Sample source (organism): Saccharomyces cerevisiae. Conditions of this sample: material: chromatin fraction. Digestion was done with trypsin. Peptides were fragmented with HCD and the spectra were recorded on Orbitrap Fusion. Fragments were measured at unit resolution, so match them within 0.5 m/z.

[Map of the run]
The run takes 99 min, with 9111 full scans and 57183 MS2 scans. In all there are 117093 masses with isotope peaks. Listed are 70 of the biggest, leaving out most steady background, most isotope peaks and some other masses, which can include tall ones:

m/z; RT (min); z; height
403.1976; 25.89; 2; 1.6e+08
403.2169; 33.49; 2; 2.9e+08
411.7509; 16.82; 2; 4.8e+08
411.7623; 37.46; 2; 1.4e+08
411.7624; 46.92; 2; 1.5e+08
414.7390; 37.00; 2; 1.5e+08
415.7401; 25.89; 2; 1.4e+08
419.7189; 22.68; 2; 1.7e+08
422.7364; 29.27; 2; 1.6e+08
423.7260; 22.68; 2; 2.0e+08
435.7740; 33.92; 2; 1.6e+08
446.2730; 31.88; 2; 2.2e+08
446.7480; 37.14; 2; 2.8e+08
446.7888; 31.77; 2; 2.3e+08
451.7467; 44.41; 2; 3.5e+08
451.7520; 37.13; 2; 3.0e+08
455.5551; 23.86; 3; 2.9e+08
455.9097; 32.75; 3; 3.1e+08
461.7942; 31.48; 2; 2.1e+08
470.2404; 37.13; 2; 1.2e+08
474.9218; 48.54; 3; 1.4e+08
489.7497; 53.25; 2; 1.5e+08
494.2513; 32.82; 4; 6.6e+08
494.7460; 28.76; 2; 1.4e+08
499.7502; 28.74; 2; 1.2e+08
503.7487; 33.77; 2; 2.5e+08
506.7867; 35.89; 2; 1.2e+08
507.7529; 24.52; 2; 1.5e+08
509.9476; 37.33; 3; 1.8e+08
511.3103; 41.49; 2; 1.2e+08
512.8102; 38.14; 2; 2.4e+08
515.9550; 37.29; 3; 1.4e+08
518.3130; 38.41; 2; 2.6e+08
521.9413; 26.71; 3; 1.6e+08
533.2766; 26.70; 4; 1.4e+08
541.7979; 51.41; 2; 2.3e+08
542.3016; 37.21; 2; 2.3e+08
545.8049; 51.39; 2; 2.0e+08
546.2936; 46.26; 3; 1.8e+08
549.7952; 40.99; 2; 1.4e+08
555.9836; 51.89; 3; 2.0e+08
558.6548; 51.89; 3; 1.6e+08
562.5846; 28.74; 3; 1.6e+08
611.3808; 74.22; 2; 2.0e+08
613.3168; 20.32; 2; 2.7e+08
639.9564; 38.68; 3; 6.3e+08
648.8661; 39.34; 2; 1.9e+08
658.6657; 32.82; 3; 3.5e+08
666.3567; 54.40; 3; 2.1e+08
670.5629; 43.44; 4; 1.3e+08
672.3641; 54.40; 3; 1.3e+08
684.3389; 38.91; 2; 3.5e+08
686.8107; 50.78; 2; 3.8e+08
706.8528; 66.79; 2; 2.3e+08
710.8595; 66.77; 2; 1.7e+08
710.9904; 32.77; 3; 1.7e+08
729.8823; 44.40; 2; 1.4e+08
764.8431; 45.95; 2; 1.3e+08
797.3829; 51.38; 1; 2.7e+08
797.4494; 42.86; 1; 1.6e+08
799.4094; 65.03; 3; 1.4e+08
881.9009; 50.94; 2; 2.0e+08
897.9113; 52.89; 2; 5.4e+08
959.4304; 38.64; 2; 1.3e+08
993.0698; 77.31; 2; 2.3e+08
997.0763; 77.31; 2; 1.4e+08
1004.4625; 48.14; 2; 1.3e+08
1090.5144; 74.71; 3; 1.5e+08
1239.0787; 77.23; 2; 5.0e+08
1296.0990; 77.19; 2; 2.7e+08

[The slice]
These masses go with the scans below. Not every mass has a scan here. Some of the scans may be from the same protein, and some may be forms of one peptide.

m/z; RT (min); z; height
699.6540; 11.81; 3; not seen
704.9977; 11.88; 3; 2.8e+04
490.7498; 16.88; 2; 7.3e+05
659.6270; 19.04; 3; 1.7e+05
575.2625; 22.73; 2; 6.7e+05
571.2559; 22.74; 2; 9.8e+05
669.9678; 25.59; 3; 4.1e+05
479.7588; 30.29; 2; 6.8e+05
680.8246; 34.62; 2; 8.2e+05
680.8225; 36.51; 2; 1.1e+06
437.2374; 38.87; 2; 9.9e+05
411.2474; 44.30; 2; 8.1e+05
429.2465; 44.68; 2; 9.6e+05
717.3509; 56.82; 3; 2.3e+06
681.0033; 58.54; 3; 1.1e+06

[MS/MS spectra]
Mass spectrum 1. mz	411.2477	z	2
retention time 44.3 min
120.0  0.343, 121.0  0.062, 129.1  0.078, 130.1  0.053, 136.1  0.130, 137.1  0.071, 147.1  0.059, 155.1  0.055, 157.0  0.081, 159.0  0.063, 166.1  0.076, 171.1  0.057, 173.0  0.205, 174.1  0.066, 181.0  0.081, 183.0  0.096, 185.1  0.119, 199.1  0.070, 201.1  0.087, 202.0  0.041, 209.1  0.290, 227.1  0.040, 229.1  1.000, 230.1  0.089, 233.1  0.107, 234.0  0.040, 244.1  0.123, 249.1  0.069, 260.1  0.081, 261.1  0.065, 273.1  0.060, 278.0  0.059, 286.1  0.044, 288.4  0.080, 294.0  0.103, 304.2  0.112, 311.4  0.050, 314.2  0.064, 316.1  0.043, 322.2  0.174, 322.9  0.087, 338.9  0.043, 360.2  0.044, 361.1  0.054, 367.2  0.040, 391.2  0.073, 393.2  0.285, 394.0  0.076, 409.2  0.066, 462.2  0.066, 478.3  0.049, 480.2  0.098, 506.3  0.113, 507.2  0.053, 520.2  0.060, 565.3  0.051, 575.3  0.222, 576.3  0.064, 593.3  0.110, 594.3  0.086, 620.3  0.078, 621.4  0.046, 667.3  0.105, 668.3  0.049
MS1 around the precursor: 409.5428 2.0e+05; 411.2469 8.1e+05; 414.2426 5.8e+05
Peak identities:
y2 229.1
b2 209.1
b3 322.2
b4 393.2
b5 506.3
b6 593.3
b3-H2O 304.2
b6-H2O 575.3
a2 181.0
a5 478.3
a6 565.3
b6-H2O iso1 576.3
Candidate peptides: {"HALALSPL": 0.70, "HALALSPI": 0.30}
The sequence fits with Ile and with Leu.

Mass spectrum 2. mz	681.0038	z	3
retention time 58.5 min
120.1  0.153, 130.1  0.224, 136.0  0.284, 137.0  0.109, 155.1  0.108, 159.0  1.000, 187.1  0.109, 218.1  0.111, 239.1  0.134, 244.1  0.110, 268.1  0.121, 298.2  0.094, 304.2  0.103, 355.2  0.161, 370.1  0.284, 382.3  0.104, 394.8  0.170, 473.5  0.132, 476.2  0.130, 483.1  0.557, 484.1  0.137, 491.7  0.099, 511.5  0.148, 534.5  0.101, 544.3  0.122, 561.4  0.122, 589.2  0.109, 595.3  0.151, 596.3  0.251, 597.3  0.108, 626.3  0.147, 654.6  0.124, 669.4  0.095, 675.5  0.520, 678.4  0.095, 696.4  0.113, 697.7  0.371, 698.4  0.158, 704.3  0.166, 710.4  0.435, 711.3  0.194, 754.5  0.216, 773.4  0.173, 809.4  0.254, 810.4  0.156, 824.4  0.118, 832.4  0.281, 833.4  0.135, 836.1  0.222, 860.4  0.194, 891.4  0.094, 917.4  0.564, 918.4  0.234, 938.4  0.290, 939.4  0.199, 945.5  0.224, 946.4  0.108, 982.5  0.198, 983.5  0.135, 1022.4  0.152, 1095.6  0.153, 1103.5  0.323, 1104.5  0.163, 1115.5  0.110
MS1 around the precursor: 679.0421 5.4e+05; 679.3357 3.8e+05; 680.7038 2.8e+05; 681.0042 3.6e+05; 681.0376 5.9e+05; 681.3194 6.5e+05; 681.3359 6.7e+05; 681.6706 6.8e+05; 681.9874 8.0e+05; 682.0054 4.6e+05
Peak identities:
y1 155.1
y2 268.1
y5 626.3
y6 773.4
y7 860.4
y8 917.4
y9 1103.5
b2 239.1
b3 370.1
b4 483.1
b5 596.3
b6 710.4
b7 809.4
b8 938.4
imm W 159.0
b4 iso1 484.1
b5 iso1 597.3
b6 iso1 711.3
b7 iso1 810.4
y8 iso1 918.4
b8 iso1 939.4
y9 iso1 1104.5
Candidate peptides: {"THMIINVEWGSFDNELK(+8.01)": 0.99}

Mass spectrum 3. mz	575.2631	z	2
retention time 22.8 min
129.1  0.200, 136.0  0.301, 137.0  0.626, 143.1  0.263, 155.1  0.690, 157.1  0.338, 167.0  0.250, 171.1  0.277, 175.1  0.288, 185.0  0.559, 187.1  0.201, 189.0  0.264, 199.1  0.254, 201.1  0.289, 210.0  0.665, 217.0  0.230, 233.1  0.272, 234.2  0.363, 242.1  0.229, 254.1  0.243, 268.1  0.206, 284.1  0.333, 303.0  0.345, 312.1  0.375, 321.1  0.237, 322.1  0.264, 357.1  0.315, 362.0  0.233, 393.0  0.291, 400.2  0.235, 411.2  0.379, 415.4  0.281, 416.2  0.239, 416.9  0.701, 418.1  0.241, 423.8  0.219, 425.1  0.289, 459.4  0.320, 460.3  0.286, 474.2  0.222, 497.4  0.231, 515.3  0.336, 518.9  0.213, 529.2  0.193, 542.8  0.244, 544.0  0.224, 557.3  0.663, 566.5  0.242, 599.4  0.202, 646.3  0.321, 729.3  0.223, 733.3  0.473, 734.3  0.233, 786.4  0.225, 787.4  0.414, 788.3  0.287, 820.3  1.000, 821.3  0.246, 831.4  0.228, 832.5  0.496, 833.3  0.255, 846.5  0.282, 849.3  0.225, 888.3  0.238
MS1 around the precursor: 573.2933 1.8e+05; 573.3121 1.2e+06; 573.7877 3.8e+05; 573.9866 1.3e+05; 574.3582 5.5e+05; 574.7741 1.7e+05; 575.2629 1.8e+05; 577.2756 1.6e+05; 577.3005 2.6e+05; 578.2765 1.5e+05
Peak identities:
y1 155.1
y2 242.1
y4 400.2
y5 515.3
y6 646.3
y7 733.3
y8 820.3
b2 217.0
y1-H2O 137.0
b2-H2O 199.1
b3-H2O 312.1
a2 189.0
prec-H2O++ 566.5
y7 iso1 734.3
y8 iso1 821.3
Candidate peptides: {"ESISSMDSASK(+8.01)": 0.99}

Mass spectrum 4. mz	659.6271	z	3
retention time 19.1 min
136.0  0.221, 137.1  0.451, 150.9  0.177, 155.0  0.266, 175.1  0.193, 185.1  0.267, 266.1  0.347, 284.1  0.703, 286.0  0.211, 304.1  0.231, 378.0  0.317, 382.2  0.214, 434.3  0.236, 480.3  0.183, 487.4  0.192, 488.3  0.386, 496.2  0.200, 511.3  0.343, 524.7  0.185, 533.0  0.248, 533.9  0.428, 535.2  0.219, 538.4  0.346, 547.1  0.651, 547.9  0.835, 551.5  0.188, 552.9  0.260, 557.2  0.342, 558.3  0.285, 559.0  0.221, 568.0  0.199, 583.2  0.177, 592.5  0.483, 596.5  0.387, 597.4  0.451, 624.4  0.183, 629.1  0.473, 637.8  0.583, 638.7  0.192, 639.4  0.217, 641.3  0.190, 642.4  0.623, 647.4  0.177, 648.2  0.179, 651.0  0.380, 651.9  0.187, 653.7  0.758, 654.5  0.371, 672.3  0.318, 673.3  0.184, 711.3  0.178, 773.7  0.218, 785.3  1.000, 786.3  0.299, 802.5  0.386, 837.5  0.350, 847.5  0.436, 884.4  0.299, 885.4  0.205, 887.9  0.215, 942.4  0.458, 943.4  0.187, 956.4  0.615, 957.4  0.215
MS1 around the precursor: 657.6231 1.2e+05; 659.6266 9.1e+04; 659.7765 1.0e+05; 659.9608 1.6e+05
Peak identities:
y1 155.0
y2 284.1
y5 557.2
y6 672.3
y7 785.3
y8 884.4
y9++ 511.3
y12++ 647.4
y14++ 773.7
y15+++ 535.2
y16++ 837.5
y17++ 887.9
y17+++ 592.5
b3 304.1
b10 956.4
b11++ 547.1
b12++ 596.5
b17++ 847.5
y1-H2O 137.1
y3-NH3 382.2
b3-H2O 286.0
a2 175.1
y6 iso1 673.3
y7 iso1 786.3
y8 iso1 885.4
b10 iso1 957.4
Candidate peptides: {"SDTAGHDSANHVIDASDEK(+8.01)": 0.99}

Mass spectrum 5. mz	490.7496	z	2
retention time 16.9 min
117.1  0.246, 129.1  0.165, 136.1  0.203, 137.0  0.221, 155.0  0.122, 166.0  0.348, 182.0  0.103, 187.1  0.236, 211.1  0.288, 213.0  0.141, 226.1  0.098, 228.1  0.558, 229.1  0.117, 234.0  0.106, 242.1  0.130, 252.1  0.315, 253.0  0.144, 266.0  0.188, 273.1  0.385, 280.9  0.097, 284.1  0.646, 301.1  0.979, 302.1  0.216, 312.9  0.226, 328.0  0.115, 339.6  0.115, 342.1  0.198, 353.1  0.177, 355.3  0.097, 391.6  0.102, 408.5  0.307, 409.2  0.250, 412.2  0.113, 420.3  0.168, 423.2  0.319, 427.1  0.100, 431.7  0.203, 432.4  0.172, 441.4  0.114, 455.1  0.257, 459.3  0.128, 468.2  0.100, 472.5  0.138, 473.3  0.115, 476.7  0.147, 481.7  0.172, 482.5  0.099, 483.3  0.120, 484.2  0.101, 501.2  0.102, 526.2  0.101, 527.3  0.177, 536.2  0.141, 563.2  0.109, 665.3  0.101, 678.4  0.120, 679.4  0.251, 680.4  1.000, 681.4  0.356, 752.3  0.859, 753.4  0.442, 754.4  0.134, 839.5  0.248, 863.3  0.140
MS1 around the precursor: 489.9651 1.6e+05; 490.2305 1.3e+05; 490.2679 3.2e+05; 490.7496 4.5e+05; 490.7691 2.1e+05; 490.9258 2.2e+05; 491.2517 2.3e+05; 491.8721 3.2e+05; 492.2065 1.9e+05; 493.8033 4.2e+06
Peak identities:
y1 155.0
y2 226.1
y4 468.2
y6 680.4
y7++ 409.2
b2 301.1
y1-H2O 137.0
a2 273.1
prec-H2O++ 481.7
y6 iso1 681.4
Candidate peptides: {"YHPDELAK(+8.01)": 0.99}

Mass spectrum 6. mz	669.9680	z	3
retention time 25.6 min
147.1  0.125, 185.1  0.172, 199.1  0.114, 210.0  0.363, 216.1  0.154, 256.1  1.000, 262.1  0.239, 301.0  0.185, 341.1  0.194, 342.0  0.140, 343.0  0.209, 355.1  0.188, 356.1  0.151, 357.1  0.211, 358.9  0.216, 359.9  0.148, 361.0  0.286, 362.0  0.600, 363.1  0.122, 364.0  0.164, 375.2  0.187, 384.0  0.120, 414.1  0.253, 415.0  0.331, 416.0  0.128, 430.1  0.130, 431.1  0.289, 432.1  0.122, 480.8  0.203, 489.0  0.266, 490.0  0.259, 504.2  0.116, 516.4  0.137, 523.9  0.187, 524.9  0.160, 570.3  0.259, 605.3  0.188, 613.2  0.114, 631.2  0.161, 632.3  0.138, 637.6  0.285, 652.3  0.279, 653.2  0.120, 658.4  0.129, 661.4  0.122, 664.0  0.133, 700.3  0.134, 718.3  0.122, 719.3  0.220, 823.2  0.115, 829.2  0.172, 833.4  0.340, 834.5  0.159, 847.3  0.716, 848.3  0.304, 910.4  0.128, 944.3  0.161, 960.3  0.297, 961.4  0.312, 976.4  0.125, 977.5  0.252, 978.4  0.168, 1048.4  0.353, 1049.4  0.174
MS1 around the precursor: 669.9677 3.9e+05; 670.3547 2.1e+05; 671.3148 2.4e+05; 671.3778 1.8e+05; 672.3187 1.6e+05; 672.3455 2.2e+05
Peak identities:
y1 147.1
y2 262.1
y3 375.2
y4 504.2
y5 605.3
y6 719.3
y7 833.4
y8 961.4
y9 1048.4
b2 301.0
b3 415.0
b5 631.2
b6 718.3
b7 847.3
b8 960.3
b8++ 480.8
y8-NH3 944.3
b5-H2O 613.2
b6-H2O 700.3
b7-H2O 829.2
prec-H2O+++ 664.0
b3 iso1 416.0
y7 iso1 834.5
b7 iso1 848.3
y9 iso1 1049.4
Candidate peptides: {"HYNESSELSQNNTEIDK": 0.99}

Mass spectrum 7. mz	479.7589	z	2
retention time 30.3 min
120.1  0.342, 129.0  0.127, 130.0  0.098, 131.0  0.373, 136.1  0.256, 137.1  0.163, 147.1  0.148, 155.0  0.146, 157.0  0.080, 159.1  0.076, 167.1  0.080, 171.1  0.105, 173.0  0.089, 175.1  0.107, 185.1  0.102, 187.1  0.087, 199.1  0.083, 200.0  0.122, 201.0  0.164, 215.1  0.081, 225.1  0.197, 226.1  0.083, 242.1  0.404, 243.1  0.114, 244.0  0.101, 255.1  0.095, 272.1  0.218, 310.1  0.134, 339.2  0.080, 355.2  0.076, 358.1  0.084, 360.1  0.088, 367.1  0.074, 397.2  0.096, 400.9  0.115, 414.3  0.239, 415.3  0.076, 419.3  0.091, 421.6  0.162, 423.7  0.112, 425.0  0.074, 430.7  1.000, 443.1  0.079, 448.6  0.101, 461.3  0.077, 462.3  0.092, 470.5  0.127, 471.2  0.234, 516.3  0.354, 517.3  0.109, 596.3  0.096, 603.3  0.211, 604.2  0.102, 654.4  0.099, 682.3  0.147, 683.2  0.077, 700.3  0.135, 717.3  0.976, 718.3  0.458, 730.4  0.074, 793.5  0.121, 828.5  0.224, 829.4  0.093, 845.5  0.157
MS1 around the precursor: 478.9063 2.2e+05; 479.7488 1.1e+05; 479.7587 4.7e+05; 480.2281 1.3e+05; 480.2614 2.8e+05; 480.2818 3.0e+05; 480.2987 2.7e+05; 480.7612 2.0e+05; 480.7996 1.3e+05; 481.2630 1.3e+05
Peak identities:
y1 175.1
y2 272.1
y3 419.3
y4 516.3
y5 603.3
y6 717.3
y7 845.5
b2 242.1
b4 443.1
y1-H2O 157.0
y6-NH3 700.3
b2-NH3 225.1
b3-NH3 339.2
imm F 120.1
y4 iso1 517.3
y5 iso1 604.2
y6 iso1 718.3
Candidate peptides: {"LQNSPFPR": 0.99}

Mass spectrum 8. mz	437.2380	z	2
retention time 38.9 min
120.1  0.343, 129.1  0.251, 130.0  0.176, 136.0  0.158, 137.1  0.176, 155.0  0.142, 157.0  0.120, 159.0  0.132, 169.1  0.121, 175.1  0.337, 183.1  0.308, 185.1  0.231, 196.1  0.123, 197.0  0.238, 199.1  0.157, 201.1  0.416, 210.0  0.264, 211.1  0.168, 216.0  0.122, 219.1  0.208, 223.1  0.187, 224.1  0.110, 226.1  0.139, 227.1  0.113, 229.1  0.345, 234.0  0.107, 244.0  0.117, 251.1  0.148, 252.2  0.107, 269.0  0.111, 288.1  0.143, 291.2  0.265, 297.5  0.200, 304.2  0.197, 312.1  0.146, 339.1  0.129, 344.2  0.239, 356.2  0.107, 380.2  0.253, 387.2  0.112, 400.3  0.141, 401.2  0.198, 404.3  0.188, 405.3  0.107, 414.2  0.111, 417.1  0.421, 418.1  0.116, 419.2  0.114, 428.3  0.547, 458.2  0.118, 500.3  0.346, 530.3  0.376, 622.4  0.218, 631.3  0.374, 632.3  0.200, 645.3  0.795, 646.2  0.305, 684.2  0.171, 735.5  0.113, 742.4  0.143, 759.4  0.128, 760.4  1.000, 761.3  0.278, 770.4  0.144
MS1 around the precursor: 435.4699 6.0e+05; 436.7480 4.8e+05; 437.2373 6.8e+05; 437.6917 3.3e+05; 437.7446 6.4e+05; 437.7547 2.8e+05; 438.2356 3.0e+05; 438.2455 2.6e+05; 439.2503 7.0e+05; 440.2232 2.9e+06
Peak identities:
y1 175.1
y2 304.2
y3 417.1
y4 530.3
y5 645.3
y6 760.4
b2 229.1
b3 344.2
a2 201.1
prec-H2O++ 428.3
y3 iso1 418.1
y5 iso1 646.2
y6 iso1 761.3
Candidate peptides: {"LDDLLER": 0.95}

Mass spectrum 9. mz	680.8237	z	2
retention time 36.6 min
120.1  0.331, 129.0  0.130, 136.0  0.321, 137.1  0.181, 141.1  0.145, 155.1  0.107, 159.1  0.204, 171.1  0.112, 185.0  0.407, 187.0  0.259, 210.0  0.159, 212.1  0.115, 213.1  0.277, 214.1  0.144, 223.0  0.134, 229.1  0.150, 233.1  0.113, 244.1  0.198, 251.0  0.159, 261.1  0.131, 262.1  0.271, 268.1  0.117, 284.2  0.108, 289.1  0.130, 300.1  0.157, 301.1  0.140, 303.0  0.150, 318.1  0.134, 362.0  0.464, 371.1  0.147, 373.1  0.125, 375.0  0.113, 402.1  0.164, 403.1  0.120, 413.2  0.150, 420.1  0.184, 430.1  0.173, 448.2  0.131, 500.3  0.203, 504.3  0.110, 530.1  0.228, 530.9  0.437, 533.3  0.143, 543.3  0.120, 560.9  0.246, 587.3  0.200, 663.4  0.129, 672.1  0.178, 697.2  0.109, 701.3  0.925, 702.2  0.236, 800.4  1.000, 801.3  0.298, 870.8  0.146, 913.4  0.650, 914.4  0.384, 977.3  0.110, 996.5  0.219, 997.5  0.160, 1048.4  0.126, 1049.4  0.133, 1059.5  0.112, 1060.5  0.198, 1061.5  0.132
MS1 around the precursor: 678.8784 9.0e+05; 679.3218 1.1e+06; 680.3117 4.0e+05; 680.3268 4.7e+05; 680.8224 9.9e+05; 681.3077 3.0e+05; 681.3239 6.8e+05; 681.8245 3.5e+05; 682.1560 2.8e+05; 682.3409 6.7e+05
Peak identities:
y10 1060.5
y10++ 530.9
b7 701.3
b8 800.4
y1-H2O 129.0
y5-H2O 543.3
b3-NH3 284.2
prec-H2O++ 672.1
b7 iso1 702.2
b8 iso1 801.3
y10 iso1 1061.5
Candidate peptides: {"NVSPMGDVPTDTK": 0.80}

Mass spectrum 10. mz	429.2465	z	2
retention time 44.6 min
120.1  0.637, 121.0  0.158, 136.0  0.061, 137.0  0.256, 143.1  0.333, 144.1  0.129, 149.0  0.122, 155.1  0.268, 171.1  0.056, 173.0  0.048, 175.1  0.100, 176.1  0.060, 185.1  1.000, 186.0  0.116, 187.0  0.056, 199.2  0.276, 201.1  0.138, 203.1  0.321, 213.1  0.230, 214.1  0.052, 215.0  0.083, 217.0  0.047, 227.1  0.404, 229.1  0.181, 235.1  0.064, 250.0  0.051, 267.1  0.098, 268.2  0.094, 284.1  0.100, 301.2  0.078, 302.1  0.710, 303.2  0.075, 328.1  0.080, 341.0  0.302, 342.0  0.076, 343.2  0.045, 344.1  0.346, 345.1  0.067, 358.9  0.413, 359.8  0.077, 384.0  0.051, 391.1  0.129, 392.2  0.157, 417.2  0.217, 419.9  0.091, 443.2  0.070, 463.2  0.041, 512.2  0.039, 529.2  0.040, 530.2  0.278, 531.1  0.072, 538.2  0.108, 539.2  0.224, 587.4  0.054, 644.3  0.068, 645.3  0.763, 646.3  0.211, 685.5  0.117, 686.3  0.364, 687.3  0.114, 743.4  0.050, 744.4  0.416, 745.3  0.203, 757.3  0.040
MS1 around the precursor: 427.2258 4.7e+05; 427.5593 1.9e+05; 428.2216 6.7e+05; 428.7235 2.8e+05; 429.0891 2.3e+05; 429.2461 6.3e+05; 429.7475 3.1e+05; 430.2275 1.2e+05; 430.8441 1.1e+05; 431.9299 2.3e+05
Peak identities:
y1 155.1
y2 302.1
y3 417.2
y4 530.2
y5 645.3
y6 744.4
b2 213.1
b3 328.1
y1-H2O 137.0
y2-H2O 284.1
y4-H2O 512.2
b5-H2O 538.2
a2 185.1
imm F 120.1
y4 iso1 531.1
y5 iso1 646.3
y6 iso1 745.3
Candidate peptides: {"IVDLDFK(+8.01)": 0.99}

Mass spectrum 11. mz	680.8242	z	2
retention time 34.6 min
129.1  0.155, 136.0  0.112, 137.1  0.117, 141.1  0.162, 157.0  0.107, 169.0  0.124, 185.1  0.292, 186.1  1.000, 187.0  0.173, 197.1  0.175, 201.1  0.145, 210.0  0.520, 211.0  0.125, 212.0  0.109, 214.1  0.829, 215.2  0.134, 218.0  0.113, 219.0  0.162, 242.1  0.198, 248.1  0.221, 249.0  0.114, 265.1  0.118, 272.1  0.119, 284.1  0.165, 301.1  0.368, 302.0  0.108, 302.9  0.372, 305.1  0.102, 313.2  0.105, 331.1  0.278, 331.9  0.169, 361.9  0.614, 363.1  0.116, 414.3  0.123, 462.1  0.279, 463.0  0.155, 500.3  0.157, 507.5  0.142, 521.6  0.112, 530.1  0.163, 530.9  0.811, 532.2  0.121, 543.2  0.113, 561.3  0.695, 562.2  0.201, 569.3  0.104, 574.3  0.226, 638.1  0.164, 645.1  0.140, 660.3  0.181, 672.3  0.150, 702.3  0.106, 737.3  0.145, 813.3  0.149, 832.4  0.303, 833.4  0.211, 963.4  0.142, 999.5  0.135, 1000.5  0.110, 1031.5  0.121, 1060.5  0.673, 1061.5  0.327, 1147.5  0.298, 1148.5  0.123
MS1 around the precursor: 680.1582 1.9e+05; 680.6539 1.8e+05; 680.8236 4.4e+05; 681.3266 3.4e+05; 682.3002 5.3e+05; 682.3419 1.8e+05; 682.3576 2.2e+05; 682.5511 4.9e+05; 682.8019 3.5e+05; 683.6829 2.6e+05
Peak identities:
y2 248.1
y3 363.1
y5 561.3
y6 660.3
y8 832.4
y9 963.4
y10 1060.5
y10++ 530.9
y11 1147.5
y11++ 574.3
b2 214.1
b3 301.1
y1-H2O 129.1
y5-H2O 543.2
b2-NH3 197.1
b3-NH3 284.1
b6-NH3 569.3
a2 186.1
y5 iso1 562.2
y8 iso1 833.4
y10 iso1 1061.5
y11 iso1 1148.5
Candidate peptides: {"NVSPMGDVPTDTK": 0.99}

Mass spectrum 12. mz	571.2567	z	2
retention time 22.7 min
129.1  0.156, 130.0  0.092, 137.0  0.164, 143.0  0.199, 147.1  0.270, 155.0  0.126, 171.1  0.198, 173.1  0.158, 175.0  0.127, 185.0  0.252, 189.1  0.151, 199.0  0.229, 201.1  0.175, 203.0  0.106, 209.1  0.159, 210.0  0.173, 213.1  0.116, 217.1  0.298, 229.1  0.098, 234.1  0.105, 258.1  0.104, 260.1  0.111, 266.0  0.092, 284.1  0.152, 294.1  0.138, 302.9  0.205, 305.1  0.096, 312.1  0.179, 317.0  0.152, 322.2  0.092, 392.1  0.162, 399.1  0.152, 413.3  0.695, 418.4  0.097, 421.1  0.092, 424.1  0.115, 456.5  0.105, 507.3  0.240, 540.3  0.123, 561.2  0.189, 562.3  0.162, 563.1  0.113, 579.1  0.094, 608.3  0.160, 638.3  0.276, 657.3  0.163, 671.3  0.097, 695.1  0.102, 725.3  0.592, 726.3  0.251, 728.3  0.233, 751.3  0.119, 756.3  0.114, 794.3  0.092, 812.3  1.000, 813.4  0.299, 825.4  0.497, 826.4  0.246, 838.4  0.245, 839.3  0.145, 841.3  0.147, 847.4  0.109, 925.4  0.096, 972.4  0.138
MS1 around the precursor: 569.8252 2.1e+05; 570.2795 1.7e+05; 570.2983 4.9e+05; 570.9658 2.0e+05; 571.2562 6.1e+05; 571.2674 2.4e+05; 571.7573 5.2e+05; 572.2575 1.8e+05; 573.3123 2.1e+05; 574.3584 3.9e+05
Against scan 3, the neutral mass is about 8.01 Da lighter. Shared peaks include that scan's b2. Moved by the same mass: scan 3's y1 to 147.1, y2 to 234.1, y4 to 392.1, y5 to 507.3, y6 to 638.3.
Peak identities:
y1 147.1
y2 234.1
y3 305.1
y4 392.1
y5 507.3
y6 638.3
y7 725.3
y8 812.3
y9 925.4
b2 217.1
y1-H2O 129.1
b2-H2O 199.0
b3-H2O 312.1
b4-H2O 399.1
a2 189.1
y7 iso1 726.3
y8 iso1 813.4
Candidate peptides: {"ESISSMDSASK": 0.99}

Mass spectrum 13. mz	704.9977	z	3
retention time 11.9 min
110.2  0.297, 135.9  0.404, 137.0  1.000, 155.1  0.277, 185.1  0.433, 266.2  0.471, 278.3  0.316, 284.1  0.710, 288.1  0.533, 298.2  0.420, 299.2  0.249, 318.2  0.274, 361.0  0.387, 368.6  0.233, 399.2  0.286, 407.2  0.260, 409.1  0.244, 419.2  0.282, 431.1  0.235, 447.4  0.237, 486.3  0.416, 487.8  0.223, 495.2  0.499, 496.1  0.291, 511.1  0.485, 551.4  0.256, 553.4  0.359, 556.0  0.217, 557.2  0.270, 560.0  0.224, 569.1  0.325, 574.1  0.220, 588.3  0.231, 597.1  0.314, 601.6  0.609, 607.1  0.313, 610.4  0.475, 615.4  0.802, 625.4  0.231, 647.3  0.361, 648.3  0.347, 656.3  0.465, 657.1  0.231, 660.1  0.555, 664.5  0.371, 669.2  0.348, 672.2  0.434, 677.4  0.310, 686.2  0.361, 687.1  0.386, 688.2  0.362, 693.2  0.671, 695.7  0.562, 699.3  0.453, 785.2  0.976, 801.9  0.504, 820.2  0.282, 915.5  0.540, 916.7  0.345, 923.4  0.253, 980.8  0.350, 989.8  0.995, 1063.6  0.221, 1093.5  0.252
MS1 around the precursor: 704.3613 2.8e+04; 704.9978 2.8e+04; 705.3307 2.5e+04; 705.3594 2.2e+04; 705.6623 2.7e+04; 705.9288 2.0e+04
Against scan 4, the neutral mass is about 136.11 Da heavier. Shared peaks include that scan's y1, y2, y5, y6, y7 and y12++. Shifted by that mass, divided by the ion's charge: scan 4's b11++ to 615.4 (b12++ here), b12++ to 664.5 (b13++ here), b17++ to 915.5 (b18++ here).
Peak identities:
y1 155.1
y2 284.1
y3 399.2
y4 486.3
y5 557.2
y6 672.2
y7 785.2
y12++ 647.3
y15++ 801.9
b5 511.1
b8 820.2
b12++ 615.4
b13++ 664.5
b18++ 915.5
y1-H2O 137.0
prec-H2O+++ 699.3
imm H 110.2
Candidate peptides: {"K(+8.01)SDTAGHDSANHVIDASDEK(+8.01)": 0.99}

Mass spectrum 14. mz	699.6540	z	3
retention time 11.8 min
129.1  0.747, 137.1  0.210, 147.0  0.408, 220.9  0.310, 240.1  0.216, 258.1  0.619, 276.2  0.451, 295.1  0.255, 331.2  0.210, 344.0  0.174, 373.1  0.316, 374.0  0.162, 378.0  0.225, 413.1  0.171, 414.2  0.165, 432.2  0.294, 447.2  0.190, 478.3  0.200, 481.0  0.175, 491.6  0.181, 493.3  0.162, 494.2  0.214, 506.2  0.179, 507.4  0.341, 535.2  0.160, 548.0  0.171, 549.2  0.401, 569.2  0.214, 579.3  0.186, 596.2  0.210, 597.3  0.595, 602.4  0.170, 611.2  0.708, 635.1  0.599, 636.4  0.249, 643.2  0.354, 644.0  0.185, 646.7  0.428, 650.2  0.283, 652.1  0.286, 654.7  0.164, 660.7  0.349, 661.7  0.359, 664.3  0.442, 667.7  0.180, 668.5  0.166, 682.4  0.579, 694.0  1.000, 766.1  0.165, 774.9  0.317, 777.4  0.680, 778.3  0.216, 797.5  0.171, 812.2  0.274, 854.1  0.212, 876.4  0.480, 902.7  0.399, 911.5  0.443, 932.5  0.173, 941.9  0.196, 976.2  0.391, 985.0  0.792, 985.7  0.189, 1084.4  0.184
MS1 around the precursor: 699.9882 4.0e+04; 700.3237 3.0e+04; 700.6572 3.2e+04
Peak identities:
y1 147.0
y2 276.2
y4 478.3
y5 549.2
y6 664.3
y7 777.4
y8 876.4
y12++ 643.2
y18++ 941.9
y19++ 985.0
b3 331.2
b4 432.2
b11 1084.4
b12++ 611.2
b13++ 660.7
b15++ 774.9
b17++ 854.1
b18++ 911.5
b19++ 976.2
y1-H2O 129.1
y18-H2O++ 932.5
prec-H2O+++ 694.0
y7 iso1 778.3
Candidate peptides: {"KSDTAGHDSANHVIDASDEK": 0.99}

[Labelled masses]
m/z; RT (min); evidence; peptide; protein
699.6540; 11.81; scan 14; KSDTAGHDSANHVIDASDEK; KEL1
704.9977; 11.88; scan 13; K(+8.01)SDTAGHDSANHVIDASDEK(+8.01); KEL1
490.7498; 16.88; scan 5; YHPDELAK(+8.01); GLK1
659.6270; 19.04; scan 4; SDTAGHDSANHVIDASDEK(+8.01); KEL1
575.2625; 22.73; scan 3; ESISSMDSASK(+8.01); KEL1
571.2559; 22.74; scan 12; ESISSMDSASK; KEL1
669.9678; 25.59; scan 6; HYNESSELSQNNTEIDK; KEL1
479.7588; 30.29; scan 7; LQNSPFPR; KEL1
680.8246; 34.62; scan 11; NVSPMGDVPTDTK; KEL1
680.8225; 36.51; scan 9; NVSPMGDVPTDTK (uncertain); KEL1, if the peptide is right
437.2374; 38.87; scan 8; LDDLLER; KEL1
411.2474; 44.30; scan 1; HALALSPL (I or L uncertain); GLK1 (or a close relative)
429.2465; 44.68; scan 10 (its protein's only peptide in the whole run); IVDLDFK(+8.01); ERP3 (rests on one peptide)
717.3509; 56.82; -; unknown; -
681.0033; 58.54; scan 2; THMIINVEWGSFDNELK(+8.01); GLK1

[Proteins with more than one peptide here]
- Scans 1, 2 and 5: 3 peptides of Glucokinase-1 (GLK1, P17709). These scans cover residues 143-150, 282-298 and 465-472 of its 500 residues. 1 of the peptides could also come from a close relative.
- Scans 3, 4, 6, 7, 8, 11, 12, 13 and 14: 7 peptides of Kelch repeat-containing protein 1 (KEL1, P38853). These scans cover residues 118-125, 699-715, 726-758, 990-996 and 1041-1051 of its 1164 residues. Scan 9 may belong here too.